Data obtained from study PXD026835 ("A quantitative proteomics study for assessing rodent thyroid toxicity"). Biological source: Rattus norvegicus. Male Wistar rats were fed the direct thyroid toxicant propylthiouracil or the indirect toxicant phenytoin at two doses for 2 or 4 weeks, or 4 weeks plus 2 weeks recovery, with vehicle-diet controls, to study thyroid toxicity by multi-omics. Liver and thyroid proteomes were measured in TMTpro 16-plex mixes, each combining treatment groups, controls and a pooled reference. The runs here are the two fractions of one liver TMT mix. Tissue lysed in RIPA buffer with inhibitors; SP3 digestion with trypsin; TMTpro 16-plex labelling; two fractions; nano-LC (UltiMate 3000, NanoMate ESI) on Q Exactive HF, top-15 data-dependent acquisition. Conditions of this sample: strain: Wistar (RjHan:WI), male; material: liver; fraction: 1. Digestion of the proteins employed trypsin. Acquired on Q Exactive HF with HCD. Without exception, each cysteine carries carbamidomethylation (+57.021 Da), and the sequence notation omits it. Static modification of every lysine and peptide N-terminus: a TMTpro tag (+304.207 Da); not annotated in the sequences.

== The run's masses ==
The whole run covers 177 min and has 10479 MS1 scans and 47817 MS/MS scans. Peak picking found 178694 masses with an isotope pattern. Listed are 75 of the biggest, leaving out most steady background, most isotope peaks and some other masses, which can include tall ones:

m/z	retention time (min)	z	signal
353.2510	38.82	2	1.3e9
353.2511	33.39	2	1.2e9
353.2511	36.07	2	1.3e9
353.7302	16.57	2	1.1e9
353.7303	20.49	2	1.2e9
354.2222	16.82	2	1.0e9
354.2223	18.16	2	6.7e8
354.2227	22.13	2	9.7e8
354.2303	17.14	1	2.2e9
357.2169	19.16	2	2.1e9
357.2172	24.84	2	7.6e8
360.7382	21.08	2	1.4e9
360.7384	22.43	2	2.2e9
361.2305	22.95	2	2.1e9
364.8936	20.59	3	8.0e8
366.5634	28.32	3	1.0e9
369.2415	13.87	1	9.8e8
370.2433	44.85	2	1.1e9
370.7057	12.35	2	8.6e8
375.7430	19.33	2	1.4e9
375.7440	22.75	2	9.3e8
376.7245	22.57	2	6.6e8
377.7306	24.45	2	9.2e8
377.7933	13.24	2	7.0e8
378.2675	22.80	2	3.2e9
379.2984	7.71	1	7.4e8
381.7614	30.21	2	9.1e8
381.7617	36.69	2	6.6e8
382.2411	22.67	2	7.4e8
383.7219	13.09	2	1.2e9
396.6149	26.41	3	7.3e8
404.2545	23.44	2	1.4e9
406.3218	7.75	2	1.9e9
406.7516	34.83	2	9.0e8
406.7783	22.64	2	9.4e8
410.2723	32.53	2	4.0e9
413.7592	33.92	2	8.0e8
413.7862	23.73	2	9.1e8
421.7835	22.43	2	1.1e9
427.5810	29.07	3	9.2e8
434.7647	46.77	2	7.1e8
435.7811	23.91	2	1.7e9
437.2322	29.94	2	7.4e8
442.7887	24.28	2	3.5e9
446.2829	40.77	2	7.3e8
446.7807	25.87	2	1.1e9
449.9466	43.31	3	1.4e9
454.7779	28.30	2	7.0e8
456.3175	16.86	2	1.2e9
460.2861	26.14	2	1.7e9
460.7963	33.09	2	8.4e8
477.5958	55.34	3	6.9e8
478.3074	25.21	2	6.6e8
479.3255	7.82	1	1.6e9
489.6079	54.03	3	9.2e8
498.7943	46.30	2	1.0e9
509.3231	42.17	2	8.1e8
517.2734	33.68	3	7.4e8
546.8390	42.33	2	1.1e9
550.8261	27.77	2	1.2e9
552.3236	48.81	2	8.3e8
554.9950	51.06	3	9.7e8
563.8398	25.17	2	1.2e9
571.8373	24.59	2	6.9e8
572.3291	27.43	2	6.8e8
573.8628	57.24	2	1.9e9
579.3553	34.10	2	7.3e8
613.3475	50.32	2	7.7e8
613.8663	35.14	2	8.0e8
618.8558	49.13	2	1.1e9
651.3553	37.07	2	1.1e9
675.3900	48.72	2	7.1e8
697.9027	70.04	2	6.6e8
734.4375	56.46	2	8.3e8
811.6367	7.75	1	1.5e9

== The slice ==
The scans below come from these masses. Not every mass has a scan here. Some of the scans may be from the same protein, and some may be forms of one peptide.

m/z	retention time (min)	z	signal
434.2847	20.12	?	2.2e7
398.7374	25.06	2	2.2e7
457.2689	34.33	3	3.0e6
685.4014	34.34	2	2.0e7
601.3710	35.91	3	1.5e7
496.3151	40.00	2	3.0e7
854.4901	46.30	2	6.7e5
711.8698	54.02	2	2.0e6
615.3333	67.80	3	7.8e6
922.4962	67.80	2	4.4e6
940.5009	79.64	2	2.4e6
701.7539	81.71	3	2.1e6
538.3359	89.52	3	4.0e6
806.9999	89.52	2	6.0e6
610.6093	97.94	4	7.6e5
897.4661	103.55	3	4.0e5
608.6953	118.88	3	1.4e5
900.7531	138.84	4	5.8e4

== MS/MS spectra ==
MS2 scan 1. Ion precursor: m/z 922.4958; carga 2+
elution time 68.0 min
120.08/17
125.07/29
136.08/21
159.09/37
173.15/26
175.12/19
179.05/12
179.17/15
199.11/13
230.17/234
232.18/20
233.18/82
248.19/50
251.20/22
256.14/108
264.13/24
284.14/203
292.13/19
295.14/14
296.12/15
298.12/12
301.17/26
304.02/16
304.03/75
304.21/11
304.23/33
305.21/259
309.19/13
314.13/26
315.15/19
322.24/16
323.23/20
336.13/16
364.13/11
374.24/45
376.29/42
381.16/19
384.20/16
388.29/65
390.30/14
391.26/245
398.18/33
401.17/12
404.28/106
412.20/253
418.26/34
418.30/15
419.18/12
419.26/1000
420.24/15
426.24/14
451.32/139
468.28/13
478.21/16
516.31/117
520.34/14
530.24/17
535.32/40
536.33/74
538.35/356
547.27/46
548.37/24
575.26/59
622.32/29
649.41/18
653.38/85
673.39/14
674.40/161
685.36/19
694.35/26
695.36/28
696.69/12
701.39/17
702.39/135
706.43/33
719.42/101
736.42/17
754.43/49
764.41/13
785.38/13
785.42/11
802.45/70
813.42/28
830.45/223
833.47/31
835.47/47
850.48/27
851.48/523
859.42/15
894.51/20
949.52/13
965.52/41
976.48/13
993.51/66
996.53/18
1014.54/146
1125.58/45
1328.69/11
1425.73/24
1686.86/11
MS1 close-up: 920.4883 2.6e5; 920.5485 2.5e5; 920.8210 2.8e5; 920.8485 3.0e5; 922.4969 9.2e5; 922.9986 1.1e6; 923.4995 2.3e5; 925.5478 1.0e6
Peak annotations:
ion	m/z
y1 +K	451.32
y2 +S	538.35
y3 +D	653.38
y4 +T	754.43
y5 +P	851.48
y5 2+	426.24
y6 +Y	1014.54
y8 +WQ	1328.69
y9 +P	1425.73
b1 +N	419.26
b2 +P	516.31
b3 +W	702.39
b4 +Q	830.45
b5 +Y	993.51
y2-H2O	520.34
y4-H2O	736.42
y5-H2O	833.47
y6-H2O	996.53
y7-NH3	1125.58
b3-NH3	685.36
b4-NH3	813.42
b5-NH3	976.48
a1	391.26
a3	674.40
a4	802.45
a5	965.52
int(PT)	199.11
int(PW-CO)	256.14
int(QY-CO)	264.13
int(PW)	284.14
int(QY)	292.13
int(PTD-H2O)	296.12
int(PTD)	314.13
int(WQ)	315.15
int(PTDS)	401.17
int(PWQ)	412.20
int(WQY)	478.21
int(PWQY)	575.26
imm(Y)	136.08
imm(W)	159.09
tag ion	305.21
Assignment: NPWQYPTDSK (99%)

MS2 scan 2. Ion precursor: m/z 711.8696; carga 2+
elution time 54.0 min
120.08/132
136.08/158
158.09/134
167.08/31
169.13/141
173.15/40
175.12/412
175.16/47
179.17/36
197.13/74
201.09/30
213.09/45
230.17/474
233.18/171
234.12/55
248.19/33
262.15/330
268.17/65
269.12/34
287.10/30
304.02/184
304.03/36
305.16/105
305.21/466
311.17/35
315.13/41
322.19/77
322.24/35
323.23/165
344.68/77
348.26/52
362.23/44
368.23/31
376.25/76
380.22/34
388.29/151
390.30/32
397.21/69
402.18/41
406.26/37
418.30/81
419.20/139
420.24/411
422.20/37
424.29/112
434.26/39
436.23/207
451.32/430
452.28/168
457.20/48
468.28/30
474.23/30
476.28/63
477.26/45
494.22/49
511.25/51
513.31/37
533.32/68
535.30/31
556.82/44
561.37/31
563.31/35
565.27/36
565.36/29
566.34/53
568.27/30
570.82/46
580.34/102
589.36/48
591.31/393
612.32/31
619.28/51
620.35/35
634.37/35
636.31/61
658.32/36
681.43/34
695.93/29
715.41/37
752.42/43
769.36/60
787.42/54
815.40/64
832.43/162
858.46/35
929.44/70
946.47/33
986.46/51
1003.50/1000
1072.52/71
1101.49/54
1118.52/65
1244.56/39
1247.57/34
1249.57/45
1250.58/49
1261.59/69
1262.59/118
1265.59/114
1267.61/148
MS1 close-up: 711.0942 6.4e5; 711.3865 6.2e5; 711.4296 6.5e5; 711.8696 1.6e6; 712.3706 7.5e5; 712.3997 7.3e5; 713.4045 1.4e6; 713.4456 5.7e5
Peak annotations:
ion	m/z
y1 +R	175.12
y2 +F	322.19
y3 +N	436.23
y4 +E	565.27
y5 +A	636.31
y7 +PV	832.43
y9 +GN	1003.50
b1 +N[Deamidated]	420.24
b2 +G	477.26
b3 +N	591.31
b5 +PV	787.42
b6 +A	858.46
y1-NH3	158.09
y2-NH3	305.16
y3-NH3	419.20
y5-NH3	619.28
y7-NH3	815.40
y9-NH3	986.46
a3	563.31
int(PVA)	268.17
int(GNP)	269.12
int(NPV)	311.17
int(AEN)	315.13
int(PVAE)	397.21
int(PVAEN)	511.25
int(PVAENF)	658.32
imm(F)	120.08
tag ion	305.21
Assignment: N[Deamidated]GNPVAENFR (99%)

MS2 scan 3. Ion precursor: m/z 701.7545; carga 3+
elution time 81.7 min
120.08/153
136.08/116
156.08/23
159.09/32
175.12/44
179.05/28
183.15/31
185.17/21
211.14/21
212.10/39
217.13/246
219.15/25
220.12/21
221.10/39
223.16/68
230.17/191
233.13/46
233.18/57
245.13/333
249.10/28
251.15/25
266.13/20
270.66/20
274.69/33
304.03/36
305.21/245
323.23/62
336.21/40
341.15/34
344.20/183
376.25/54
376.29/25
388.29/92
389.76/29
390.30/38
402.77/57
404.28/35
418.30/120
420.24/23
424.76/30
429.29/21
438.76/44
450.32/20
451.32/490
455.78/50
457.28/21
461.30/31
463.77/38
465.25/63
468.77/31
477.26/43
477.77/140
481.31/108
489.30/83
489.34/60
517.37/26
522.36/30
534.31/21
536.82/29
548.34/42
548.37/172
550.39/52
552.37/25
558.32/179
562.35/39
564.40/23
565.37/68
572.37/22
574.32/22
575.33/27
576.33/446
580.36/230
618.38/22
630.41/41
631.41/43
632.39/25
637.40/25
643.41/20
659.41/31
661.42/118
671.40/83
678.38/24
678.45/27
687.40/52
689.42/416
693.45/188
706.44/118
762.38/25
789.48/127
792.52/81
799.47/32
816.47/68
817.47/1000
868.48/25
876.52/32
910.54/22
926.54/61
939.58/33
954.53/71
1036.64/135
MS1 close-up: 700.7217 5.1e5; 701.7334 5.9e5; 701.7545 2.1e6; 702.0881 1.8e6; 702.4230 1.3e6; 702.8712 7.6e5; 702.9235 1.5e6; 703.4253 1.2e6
Peak annotations:
ion	m/z
y1 +K	451.32
y2 +E	580.36
y3 +I	693.45
y4 +V	792.52
y5 +F	939.58
y6 +P	1036.64
b2 +PS	489.30
b3 +S	576.33
b4 +I	689.42
b5 +Q	817.47
b6 +H	954.53
b6 2+	477.77
b7 2+ +I	534.31
y2-H2O	562.35
b3-H2O	558.32
b4-H2O	671.40
b5-H2O	799.47
b6-H2O 2+	468.77
a2	461.30
a3	548.34
a4	661.42
a5	789.48
a6	926.54
int(IP-CO)	183.15
int(IP)	211.14
int(PF-CO)	217.13
int(HI-CO)	223.16
int(PF)	245.13
int(HI)	251.15
int(QH)	266.13
int(PFV)	344.20
int(IPFV)	457.28
imm(F)	120.08
tag ion	305.21
Assignment: PSSIQHIPFVIEK (99%)

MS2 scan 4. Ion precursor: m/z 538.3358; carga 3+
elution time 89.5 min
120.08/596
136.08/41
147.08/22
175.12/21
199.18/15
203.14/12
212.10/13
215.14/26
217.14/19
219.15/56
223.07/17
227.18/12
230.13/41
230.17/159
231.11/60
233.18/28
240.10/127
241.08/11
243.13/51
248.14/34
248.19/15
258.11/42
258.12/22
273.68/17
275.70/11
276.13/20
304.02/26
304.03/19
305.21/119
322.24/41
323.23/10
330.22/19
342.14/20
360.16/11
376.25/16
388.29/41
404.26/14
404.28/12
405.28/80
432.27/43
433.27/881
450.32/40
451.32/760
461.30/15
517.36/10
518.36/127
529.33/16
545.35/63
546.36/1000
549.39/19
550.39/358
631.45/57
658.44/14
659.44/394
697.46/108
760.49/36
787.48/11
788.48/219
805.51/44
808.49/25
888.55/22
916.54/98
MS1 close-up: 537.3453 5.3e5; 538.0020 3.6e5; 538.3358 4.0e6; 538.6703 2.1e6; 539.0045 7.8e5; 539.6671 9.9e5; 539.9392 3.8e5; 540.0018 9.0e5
Peak annotations:
ion	m/z
y1 +K	451.32
y2 +V	550.39
y2 2+	275.70
y3 +F	697.46
b1 +Q	433.27
b2 +L	546.36
b3 +L	659.44
b4 +E	788.48
b5 +Q	916.54
y4-NH3	808.49
b2-NH3	529.33
a1	405.28
a2	518.36
a3	631.45
a4	760.49
a5	888.55
int(LL-CO)	199.18
int(LE-CO)	215.14
int(LL)	227.18
int(EQ-H2O)	240.10
int(LE)	243.13
int(QF-CO)	248.14
int(EQ)	258.11
int(QF)	276.13
imm(F)	120.08
tag ion	305.21
Assignment: QLLEQFVK (99%)

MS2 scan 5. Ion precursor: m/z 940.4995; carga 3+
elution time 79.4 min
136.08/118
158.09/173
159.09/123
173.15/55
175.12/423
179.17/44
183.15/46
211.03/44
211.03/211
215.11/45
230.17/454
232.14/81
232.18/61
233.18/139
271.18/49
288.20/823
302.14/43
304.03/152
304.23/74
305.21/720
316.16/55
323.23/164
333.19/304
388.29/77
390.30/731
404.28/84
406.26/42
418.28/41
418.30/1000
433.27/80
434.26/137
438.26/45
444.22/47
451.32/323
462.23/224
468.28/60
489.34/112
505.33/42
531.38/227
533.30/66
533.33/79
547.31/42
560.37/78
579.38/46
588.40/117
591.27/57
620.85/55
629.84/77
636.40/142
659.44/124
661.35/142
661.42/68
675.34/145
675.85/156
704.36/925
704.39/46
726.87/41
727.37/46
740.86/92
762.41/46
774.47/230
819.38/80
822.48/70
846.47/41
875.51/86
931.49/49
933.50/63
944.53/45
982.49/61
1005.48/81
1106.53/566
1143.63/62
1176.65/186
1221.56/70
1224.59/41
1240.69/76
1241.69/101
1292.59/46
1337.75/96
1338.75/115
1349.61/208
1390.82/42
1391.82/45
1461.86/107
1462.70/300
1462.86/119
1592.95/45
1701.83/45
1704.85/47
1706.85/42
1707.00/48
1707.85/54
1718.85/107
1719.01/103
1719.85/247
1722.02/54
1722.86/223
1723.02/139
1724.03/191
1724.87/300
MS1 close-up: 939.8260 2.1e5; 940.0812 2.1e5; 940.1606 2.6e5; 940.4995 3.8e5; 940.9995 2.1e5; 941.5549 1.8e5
Peak annotations:
ion	m/z
y1 +R	175.12
y5	533.30
y8 +LAE	846.47
y9 +S	933.50
y11 +PL	1143.63
y12 +P	1240.69
y12 2+	620.85
y13 +P	1337.75
b1 +Y	468.28
b5 2+	675.34
b6 2+ +M	740.86
y1-NH3	158.09
b6-H2O	1462.70
imm(Y)	136.08
tag ion	305.21
b5 2+ isotope	675.85
y12 isotope	1241.69
y13 isotope	1338.75
Assignment: YKECCMPPPLSLAETSAVR picked at isotope +2 (85%); another sequence or form (15%)

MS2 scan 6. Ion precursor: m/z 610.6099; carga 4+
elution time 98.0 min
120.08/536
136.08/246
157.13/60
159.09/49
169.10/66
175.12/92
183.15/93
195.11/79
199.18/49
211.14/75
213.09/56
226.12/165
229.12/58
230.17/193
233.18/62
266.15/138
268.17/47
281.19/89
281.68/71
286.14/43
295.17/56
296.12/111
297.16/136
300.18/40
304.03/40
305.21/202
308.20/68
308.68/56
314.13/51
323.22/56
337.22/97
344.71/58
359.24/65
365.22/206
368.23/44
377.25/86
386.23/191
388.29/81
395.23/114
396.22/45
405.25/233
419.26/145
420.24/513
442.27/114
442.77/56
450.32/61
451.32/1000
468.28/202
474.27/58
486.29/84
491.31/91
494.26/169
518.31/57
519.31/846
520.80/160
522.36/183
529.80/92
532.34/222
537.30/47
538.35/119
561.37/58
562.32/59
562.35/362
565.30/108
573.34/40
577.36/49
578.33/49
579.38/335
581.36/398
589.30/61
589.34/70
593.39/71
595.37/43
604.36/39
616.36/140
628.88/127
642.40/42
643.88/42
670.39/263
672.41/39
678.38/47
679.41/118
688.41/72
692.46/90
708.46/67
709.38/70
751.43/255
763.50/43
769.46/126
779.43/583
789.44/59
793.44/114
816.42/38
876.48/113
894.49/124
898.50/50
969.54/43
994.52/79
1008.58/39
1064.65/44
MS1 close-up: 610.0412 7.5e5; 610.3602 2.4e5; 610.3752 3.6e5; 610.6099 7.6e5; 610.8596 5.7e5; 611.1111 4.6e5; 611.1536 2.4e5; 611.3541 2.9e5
Peak annotations:
ion	m/z
y1 +K	451.32
y2 +Q	579.38
y3 +I	692.46
y4 +A	763.50
y9 2+	628.88
b1 +D	420.24
b2 +V	519.31
b3 +P	616.36
b4 +Y	779.43
b5 +P	876.48
y2-H2O	561.37
y2-NH3	562.35
y2-NH3 2+	281.68
a2	491.31
a4	751.43
int(PPA)	266.15
int(PAV)	268.17
int(PPL)	308.20
int(PPAV)	365.22
int(PPPL)	405.25
int(PPAVE)	494.26
int(PPAVEA)	565.30
int(PPLPPA)	573.34
imm(Y)	136.08
tag ion	305.21
Assignment: DVPYPPPLPPAVEAIQK (99%)

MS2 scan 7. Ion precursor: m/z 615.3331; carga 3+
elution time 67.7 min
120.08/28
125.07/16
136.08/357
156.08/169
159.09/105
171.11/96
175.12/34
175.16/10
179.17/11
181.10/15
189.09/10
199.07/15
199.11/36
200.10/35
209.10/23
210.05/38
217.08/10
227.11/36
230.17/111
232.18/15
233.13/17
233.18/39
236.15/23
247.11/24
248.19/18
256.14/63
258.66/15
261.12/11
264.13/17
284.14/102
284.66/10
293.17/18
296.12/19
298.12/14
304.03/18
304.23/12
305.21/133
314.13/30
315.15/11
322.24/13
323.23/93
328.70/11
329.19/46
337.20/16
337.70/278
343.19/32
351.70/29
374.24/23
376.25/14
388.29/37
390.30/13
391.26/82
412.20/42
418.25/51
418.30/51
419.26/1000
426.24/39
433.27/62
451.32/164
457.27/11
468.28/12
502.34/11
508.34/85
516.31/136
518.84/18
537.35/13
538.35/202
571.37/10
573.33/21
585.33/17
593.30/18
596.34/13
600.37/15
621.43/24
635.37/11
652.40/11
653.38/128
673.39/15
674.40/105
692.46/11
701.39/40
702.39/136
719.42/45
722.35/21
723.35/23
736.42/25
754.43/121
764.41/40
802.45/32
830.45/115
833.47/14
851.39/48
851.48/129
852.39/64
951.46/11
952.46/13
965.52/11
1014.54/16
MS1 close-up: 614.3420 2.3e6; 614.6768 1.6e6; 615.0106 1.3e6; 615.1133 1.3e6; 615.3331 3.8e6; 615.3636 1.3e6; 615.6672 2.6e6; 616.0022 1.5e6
The same neutral mass as scan 1, at another charge and at about the same time. The peaks in common include that scan's b4, y1, y2, y3, y4, y5, y5 2+ and y6.
Peak annotations:
ion	m/z
y1 +K	451.32
y2 +S	538.35
y3 +D	653.38
y4 +T	754.43
y5 +P	851.48
y5 2+	426.24
y6 +Y	1014.54
b1 +N	419.26
b2 +P	516.31
b3 +W	702.39
b4 +Q	830.45
y3-H2O	635.37
y4-H2O	736.42
y5-H2O	833.47
a1	391.26
a3	674.40
a4	802.45
int(PT-CO)	171.11
int(PT-H2O)	181.10
int(TD-CO)	189.09
int(TD-H2O)	199.07
int(PT)	199.11
int(TD)	217.08
int(YP-CO)	233.13
int(PW-CO)	256.14
int(YP)	261.12
int(PW)	284.14
int(PTD-H2O)	296.12
int(PTD)	314.13
int(WQ)	315.15
int(PWQ)	412.20
imm(Y)	136.08
imm(W)	159.09
tag ion	305.21
Assignment: NPWQYPTDSK (99%)

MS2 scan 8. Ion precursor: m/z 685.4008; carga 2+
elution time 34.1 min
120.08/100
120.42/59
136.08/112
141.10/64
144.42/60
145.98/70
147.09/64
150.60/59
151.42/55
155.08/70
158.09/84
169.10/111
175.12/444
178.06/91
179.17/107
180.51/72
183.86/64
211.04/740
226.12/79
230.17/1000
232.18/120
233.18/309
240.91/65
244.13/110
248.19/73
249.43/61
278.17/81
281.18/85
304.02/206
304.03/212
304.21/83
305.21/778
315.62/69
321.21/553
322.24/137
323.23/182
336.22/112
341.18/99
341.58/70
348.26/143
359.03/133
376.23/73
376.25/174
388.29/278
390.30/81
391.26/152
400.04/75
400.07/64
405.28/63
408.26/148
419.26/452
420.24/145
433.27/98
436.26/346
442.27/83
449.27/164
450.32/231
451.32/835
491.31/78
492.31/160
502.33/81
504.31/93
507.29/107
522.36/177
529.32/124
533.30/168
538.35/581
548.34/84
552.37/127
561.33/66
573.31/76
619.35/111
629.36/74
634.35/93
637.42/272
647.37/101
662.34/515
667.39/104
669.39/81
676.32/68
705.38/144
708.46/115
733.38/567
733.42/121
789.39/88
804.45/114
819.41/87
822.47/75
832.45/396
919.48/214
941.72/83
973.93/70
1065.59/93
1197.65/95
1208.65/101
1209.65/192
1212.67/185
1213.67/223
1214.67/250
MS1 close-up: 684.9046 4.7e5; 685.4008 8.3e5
Peak annotations:
ion	m/z
y1 +K	451.32
y2 +S	538.35
y3 +V	637.42
y4 +A	708.46
b1 +N	419.26
b2 +N	533.30
b3 +E	662.34
b4 +A	733.38
b5 +V	832.45
b6 +S	919.48
a1	391.26
a3	634.35
a4	705.38
a5	804.45
tag ion	305.21
Assignment: NNEAVSK (99%)

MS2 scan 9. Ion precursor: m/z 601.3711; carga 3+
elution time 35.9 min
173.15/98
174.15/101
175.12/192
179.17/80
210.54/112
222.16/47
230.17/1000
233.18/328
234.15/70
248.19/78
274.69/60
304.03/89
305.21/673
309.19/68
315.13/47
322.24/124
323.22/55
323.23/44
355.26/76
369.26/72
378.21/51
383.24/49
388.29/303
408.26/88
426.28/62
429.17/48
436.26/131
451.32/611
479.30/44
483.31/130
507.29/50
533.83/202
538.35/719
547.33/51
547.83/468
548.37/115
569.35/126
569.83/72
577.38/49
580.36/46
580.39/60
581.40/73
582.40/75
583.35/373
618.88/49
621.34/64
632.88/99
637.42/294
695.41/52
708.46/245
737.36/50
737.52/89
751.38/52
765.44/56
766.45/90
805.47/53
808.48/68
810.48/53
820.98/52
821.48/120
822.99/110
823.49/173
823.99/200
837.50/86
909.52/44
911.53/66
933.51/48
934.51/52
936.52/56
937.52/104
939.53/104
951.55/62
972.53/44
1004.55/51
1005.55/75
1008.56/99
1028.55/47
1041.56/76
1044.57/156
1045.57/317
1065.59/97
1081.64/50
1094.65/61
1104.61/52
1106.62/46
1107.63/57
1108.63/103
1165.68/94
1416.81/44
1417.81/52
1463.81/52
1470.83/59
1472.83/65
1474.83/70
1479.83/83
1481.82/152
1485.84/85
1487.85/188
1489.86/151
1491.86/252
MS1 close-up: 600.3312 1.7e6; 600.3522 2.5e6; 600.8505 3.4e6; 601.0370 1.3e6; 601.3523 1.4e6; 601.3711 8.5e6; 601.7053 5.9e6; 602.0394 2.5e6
Relative to scan 8, the neutral mass is about 432.30 Da heavier. The peaks in common include scan 8's y1, y2, y3 and y4. Shifted by that mass: scan 8's b3 to 1094.65 (b4 here), b4 to 1165.68 (b5 here).
Peak annotations:
ion	m/z
y1 +K	451.32
y2 +S	538.35
y3 +V	637.42
y4 +A	708.46
y5 +E	837.50
y6 +N	951.55
y7 +N	1065.59
b1 +K	737.52
b1 2+	369.26
b2 2+ +N	426.28
b3 2+ +N	483.31
b4 +E	1094.65
b4 2+	547.83
b5 +A	1165.68
b5 2+	583.35
b6 2+ +V	632.88
y6-NH3	934.51
int(NEA)	315.13
int(NNEA)	429.17
tag ion	305.21
Assignment: KNNEAVSK (99%)

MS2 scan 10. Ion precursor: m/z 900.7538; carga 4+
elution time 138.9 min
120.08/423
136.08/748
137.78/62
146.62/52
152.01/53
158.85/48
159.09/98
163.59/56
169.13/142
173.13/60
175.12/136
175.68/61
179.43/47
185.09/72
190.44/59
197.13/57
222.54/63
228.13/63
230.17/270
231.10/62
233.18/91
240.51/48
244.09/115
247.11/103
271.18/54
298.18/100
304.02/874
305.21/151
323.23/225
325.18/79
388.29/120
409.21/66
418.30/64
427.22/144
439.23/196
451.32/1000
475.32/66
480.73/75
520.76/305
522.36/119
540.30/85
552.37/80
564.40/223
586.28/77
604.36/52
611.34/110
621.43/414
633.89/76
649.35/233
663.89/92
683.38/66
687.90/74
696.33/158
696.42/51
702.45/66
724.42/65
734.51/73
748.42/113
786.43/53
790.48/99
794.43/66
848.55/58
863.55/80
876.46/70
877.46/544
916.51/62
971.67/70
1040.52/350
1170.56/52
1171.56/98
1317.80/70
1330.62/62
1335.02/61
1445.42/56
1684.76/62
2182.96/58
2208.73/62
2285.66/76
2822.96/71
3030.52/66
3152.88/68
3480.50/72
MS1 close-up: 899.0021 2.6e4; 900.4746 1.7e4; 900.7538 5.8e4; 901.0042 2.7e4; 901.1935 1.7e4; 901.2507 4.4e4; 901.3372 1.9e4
Peak annotations:
ion	m/z
y1 +K	451.32
y2 +I	564.40
y3 +G	621.43
y4 +L	734.51
y5 +E	863.55
y10	1317.80
b3 +TQD	649.35
b4 +V	748.42
b5 +E	877.46
b6 +Y	1040.52
b7 +M	1171.56
int(PVT)	298.18
int(PVTE)	427.22
int(PVTEI)	540.30
int(PVTEIA)	611.34
imm(F)	120.08
imm(Y)	136.08
tag ion	305.21
Assignment: TQDVEYMFGVVGIPVTEIALAAQELGIK (90%)

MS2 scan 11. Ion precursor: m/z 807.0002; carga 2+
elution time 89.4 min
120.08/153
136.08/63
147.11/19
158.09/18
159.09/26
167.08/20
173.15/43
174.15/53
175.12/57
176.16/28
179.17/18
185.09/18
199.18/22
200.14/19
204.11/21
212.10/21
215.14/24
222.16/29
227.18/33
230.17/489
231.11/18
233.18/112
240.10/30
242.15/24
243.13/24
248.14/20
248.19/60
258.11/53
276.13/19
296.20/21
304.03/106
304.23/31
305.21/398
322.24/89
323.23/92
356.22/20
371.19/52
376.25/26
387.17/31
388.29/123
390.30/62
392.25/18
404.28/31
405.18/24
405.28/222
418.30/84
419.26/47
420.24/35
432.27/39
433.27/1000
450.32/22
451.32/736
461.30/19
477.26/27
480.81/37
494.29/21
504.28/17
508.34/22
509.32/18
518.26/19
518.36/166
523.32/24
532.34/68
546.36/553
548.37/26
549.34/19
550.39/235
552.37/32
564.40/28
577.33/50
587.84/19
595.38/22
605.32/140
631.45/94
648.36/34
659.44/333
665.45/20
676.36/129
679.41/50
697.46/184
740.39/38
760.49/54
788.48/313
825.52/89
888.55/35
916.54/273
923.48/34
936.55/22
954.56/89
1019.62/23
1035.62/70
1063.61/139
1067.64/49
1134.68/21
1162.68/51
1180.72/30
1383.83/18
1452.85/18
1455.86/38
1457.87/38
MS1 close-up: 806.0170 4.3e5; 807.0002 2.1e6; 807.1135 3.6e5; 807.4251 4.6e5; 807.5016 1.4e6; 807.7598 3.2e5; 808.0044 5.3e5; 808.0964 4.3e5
The same neutral mass as scan 4, in a different charge state and at about the same time. Recurring here: that scan's b1, b2, b3, b4, b5, y1, y2 and y3.
Peak annotations:
ion	m/z
y1 +K	451.32
y2 +V	550.39
y3 +F	697.46
y4 +Q	825.52
y5 +E	954.56
y6 +L	1067.64
y7 +L	1180.72
b1 +Q	433.27
b2 +L	546.36
b3 +L	659.44
b4 +E	788.48
b5 +Q	916.54
b6 +F	1063.61
b7 +V	1162.68
y5-H2O	936.55
a1	405.28
a2	518.36
a3	631.45
a4	760.49
a5	888.55
a6	1035.62
a7	1134.68
int(LL-CO)	199.18
int(LE-CO)	215.14
int(LL)	227.18
int(EQ-H2O)	240.10
int(LE)	243.13
int(QF-CO)	248.14
int(EQ)	258.11
int(QF)	276.13
int(LLE)	356.22
int(LEQ)	371.19
int(EQF-H2O)	387.17
int(EQF)	405.18
int(LEQF)	518.26
imm(F)	120.08
tag ion	305.21
Assignment: QLLEQFVK (99%)

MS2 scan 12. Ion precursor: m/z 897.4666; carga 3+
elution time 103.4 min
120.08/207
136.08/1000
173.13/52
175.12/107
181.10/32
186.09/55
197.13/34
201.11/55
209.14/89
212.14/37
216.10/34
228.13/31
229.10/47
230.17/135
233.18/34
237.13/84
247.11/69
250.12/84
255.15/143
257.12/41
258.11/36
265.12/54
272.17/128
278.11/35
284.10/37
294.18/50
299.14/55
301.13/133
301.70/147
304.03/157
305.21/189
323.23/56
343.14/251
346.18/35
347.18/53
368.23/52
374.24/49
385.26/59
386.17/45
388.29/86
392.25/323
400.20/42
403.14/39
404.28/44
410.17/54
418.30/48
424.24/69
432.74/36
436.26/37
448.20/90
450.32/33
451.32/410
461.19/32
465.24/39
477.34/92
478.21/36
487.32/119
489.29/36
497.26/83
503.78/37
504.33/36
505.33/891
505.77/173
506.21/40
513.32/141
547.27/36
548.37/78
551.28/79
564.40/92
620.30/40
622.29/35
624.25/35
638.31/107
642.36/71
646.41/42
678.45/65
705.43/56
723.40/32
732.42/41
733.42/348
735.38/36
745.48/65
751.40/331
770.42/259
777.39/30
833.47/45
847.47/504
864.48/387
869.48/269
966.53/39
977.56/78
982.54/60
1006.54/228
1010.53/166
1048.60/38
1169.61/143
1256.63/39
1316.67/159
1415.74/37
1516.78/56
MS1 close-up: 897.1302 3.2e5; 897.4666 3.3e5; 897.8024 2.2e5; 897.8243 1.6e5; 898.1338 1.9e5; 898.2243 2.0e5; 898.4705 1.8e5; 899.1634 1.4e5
Peak annotations:
ion	m/z
y1 +R	175.12
y2 +P	272.17
y3 +L	385.26
y4 +Q	513.32
y5 +E	642.36
y6 +Q	770.42
y7 +V	869.48
y8 +H	1006.54
y8 2+	503.78
y9 +Y	1169.61
y10 +F	1316.67
y11 +V	1415.74
y12 +T	1516.78
b1 +S	392.25
b2 +L	505.33
b4 +PM	733.42
b5 +N	847.47
b6 +Y	1010.53
y2-NH3	255.15
y3-NH3	368.23
b2-H2O	487.32
b8-H2O	1256.63
a2	477.34
a4	705.43
a6	982.54
int(PM-CO)	201.11
int(HV-CO)	209.14
int(VQ)	228.13
int(PM)	229.10
int(HV)	237.13
int(YT-H2O)	247.11
int(NY-CO)	250.12
int(QE)	258.11
int(YT)	265.12
int(NY)	278.11
int(YH)	301.13
int(PMN)	343.14
int(QEQ)	386.17
int(YHV)	400.20
int(FYH)	448.20
int(PMNY)	506.21
int(VFYH)	547.27
imm(F)	120.08
imm(Y)	136.08
tag ion	305.21
Assignment: SLPMNYYTVFYHVQEQLPR picked at isotope +1 (99%)

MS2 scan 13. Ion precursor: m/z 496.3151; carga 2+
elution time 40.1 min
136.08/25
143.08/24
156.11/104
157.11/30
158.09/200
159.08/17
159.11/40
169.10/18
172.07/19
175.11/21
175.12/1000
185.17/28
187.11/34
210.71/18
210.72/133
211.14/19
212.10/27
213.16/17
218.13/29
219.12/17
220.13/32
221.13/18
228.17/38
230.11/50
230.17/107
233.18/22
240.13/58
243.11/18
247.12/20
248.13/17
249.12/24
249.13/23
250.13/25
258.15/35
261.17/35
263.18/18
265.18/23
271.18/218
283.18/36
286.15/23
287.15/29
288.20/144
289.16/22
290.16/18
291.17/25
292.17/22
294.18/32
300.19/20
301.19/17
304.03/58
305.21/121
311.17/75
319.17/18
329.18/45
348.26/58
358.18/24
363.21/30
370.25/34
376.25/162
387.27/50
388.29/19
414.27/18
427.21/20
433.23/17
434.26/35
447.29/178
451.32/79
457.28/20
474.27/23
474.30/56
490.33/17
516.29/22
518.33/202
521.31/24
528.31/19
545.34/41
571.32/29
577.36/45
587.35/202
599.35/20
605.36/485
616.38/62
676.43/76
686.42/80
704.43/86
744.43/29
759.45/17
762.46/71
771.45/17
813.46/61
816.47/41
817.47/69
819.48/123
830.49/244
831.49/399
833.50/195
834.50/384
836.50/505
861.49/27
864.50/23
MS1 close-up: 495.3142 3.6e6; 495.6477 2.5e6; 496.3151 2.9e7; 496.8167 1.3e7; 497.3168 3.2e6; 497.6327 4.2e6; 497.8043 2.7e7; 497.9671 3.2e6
Peak annotations:
ion	m/z
y1 +R	175.12
y2 +L	288.20
y3 +V	387.27
y4 +S	474.30
y5 +A	545.34
y6 +A	616.38
b1 +A	376.25
b2 +A	447.29
b3 +A	518.33
b4 +S	605.36
b5 +V	704.43
y1-H2O	157.11
y1-NH3	158.09
y2-NH3	271.18
y3-NH3	370.25
y4-NH3	457.28
y5-NH3	528.31
y6-NH3	599.35
b4-H2O	587.35
b5-H2O	686.42
a1	348.26
a3	490.33
a4	577.36
a5	676.43
int(AA)	143.08
int(AS)	159.08
int(SV-CO)	159.11
int(SV-H2O)	169.10
int(VL-CO)	185.17
int(SV)	187.11
int(AAS-H2O)	212.10
int(VL)	213.16
int(AAS)	230.11
int(ASV-H2O)	240.13
int(ASV)	258.15
int(SVL)	300.19
int(AASV)	329.18
tag ion	305.21
Assignment: AAASVLR (99%)

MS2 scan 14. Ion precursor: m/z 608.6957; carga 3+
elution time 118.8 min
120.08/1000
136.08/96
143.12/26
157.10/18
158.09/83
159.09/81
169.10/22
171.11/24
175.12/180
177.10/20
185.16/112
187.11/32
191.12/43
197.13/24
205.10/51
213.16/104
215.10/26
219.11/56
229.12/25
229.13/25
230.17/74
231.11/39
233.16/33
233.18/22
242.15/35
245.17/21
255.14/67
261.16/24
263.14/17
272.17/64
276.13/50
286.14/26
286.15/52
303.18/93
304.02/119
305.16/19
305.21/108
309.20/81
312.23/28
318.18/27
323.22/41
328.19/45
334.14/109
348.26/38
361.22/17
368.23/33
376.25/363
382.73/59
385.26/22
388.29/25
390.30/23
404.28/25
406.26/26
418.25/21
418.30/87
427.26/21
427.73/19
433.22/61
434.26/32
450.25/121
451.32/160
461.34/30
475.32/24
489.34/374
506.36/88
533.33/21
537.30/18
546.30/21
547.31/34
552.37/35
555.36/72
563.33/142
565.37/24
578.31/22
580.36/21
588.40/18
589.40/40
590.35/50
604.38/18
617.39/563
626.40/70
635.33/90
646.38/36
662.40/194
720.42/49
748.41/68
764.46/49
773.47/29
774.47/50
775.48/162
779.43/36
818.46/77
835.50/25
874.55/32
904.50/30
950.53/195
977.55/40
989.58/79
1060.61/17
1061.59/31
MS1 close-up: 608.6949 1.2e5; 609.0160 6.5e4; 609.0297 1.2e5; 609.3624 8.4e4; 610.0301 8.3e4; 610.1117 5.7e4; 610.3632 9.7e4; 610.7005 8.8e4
Peak annotations:
ion	m/z
y1 +R	175.12
y3 +GA	303.18
y4 +F	450.25
y5 +L	563.33
y6 +V	662.40
y7 +I	775.48
y8 +V	874.55
y9 +D	989.58
y10 +A	1060.61
b1 +A	376.25
b2 +L	489.34
b3 +Q	617.39
b4 +F	764.46
b5 +A	835.50
b6 +D	950.53
y1-NH3	158.09
y2-NH3	229.13
y3-NH3	286.15
y4-NH3	433.22
y5-NH3	546.30
a1	348.26
a2	461.34
a3	589.40
int(FG-CO)	177.10
int(VI-CO)	185.16
int(DV-CO)	187.11
int(FA-CO)	191.12
int(FG)	205.10
int(VI)	213.16
int(DV)	215.10
int(FA)	219.11
int(LF-CO)	233.16
int(LQ)	242.15
int(LF)	261.16
int(QF)	276.13
int(ADV)	286.14
int(VIV)	312.23
int(LFG)	318.18
int(DVI)	328.19
int(FAD)	334.14
int(DVIV)	427.26
imm(F)	120.08
tag ion	305.21
Assignment: ALQFADVIVLFGAR (99%)

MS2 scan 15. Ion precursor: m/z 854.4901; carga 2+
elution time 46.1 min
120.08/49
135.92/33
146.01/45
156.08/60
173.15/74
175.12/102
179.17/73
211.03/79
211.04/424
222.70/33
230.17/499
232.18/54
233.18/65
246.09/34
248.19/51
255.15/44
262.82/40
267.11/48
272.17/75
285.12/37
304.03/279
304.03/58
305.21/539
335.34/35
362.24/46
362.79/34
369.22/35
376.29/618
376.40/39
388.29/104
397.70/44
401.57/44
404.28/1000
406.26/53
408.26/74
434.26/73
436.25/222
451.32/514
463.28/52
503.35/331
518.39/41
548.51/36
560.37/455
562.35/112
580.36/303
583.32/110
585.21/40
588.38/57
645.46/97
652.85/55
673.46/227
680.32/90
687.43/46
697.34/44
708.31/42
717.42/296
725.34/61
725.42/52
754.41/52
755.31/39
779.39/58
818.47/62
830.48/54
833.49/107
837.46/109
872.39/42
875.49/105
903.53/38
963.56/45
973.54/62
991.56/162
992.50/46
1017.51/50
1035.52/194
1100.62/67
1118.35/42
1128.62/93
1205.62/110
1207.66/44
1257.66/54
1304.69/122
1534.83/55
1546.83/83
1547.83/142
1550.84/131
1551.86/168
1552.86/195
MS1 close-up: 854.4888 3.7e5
Peak annotations:
ion	m/z
y1 +K	451.32
y2 +E	580.36
y3 +H	717.42
y4 +T	818.47
y5 +G	875.49
y6 +C	1035.52
y8 +GI	1205.62
y9 +V	1304.69
y9 2+	652.85
b1 +V	404.28
b2 +V	503.35
b3 +G	560.37
b4 +I	673.46
b5 +C	833.49
b7 +GT	991.56
b8 +H	1128.62
b9 +E	1257.66
y2-H2O	562.35
y6-H2O	1017.51
b7-H2O	973.54
a1	376.29
a4	645.46
a7	963.56
a8	1100.62
int(HE)	267.11
tag ion	305.21
Assignment: VVGICGTHEK (99%)

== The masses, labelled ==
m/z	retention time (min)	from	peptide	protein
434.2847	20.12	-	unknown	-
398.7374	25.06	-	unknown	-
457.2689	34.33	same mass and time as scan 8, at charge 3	NNEAVSK	Hacl1
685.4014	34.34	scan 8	NNEAVSK	Hacl1
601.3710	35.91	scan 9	KNNEAVSK	Hacl1
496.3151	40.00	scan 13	AAASVLR	Hacl1
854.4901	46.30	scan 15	VVGICGTHEK	Ptgr2
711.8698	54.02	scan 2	N[Deamidated]GNPVAENFR	Ptgr2
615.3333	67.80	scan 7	NPWQYPTDSK	Hacl1
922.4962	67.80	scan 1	NPWQYPTDSK	Hacl1
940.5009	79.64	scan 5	YKECCMPPPLSLAETSAVR picked at isotope +2	Hacl1
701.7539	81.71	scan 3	PSSIQHIPFVIEK	Hacl1
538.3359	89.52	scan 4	QLLEQFVK	Hacl1
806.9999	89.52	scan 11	QLLEQFVK	Hacl1
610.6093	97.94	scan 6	DVPYPPPLPPAVEAIQK	Ptgr2
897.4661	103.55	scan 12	SLPMNYYTVFYHVQEQLPR picked at isotope +1	Hacl1
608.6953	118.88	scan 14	ALQFADVIVLFGAR	Hacl1
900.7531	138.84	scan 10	TQDVEYMFGVVGIPVTEIALAAQELGIK	Hacl1

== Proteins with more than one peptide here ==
- Scans 1, 3, 4, 5, 7, 8, 9, 10, 11, 12, 13 and 14: 10 peptides of 2-hydroxyacyl-CoA lyase 1 (Hacl1, Q8CHM7). These scans cover residues 29-56, 144-156, 189-214, 272-285, 334-351, 361-368 and 375-393 of its 581 residues.
- Scans 2, 6 and 15: 3 peptides of Prostaglandin reductase 2 (Ptgr2, Q5BK81). These scans cover residues 15-24, 183-192 and 262-278 of its 351 residues.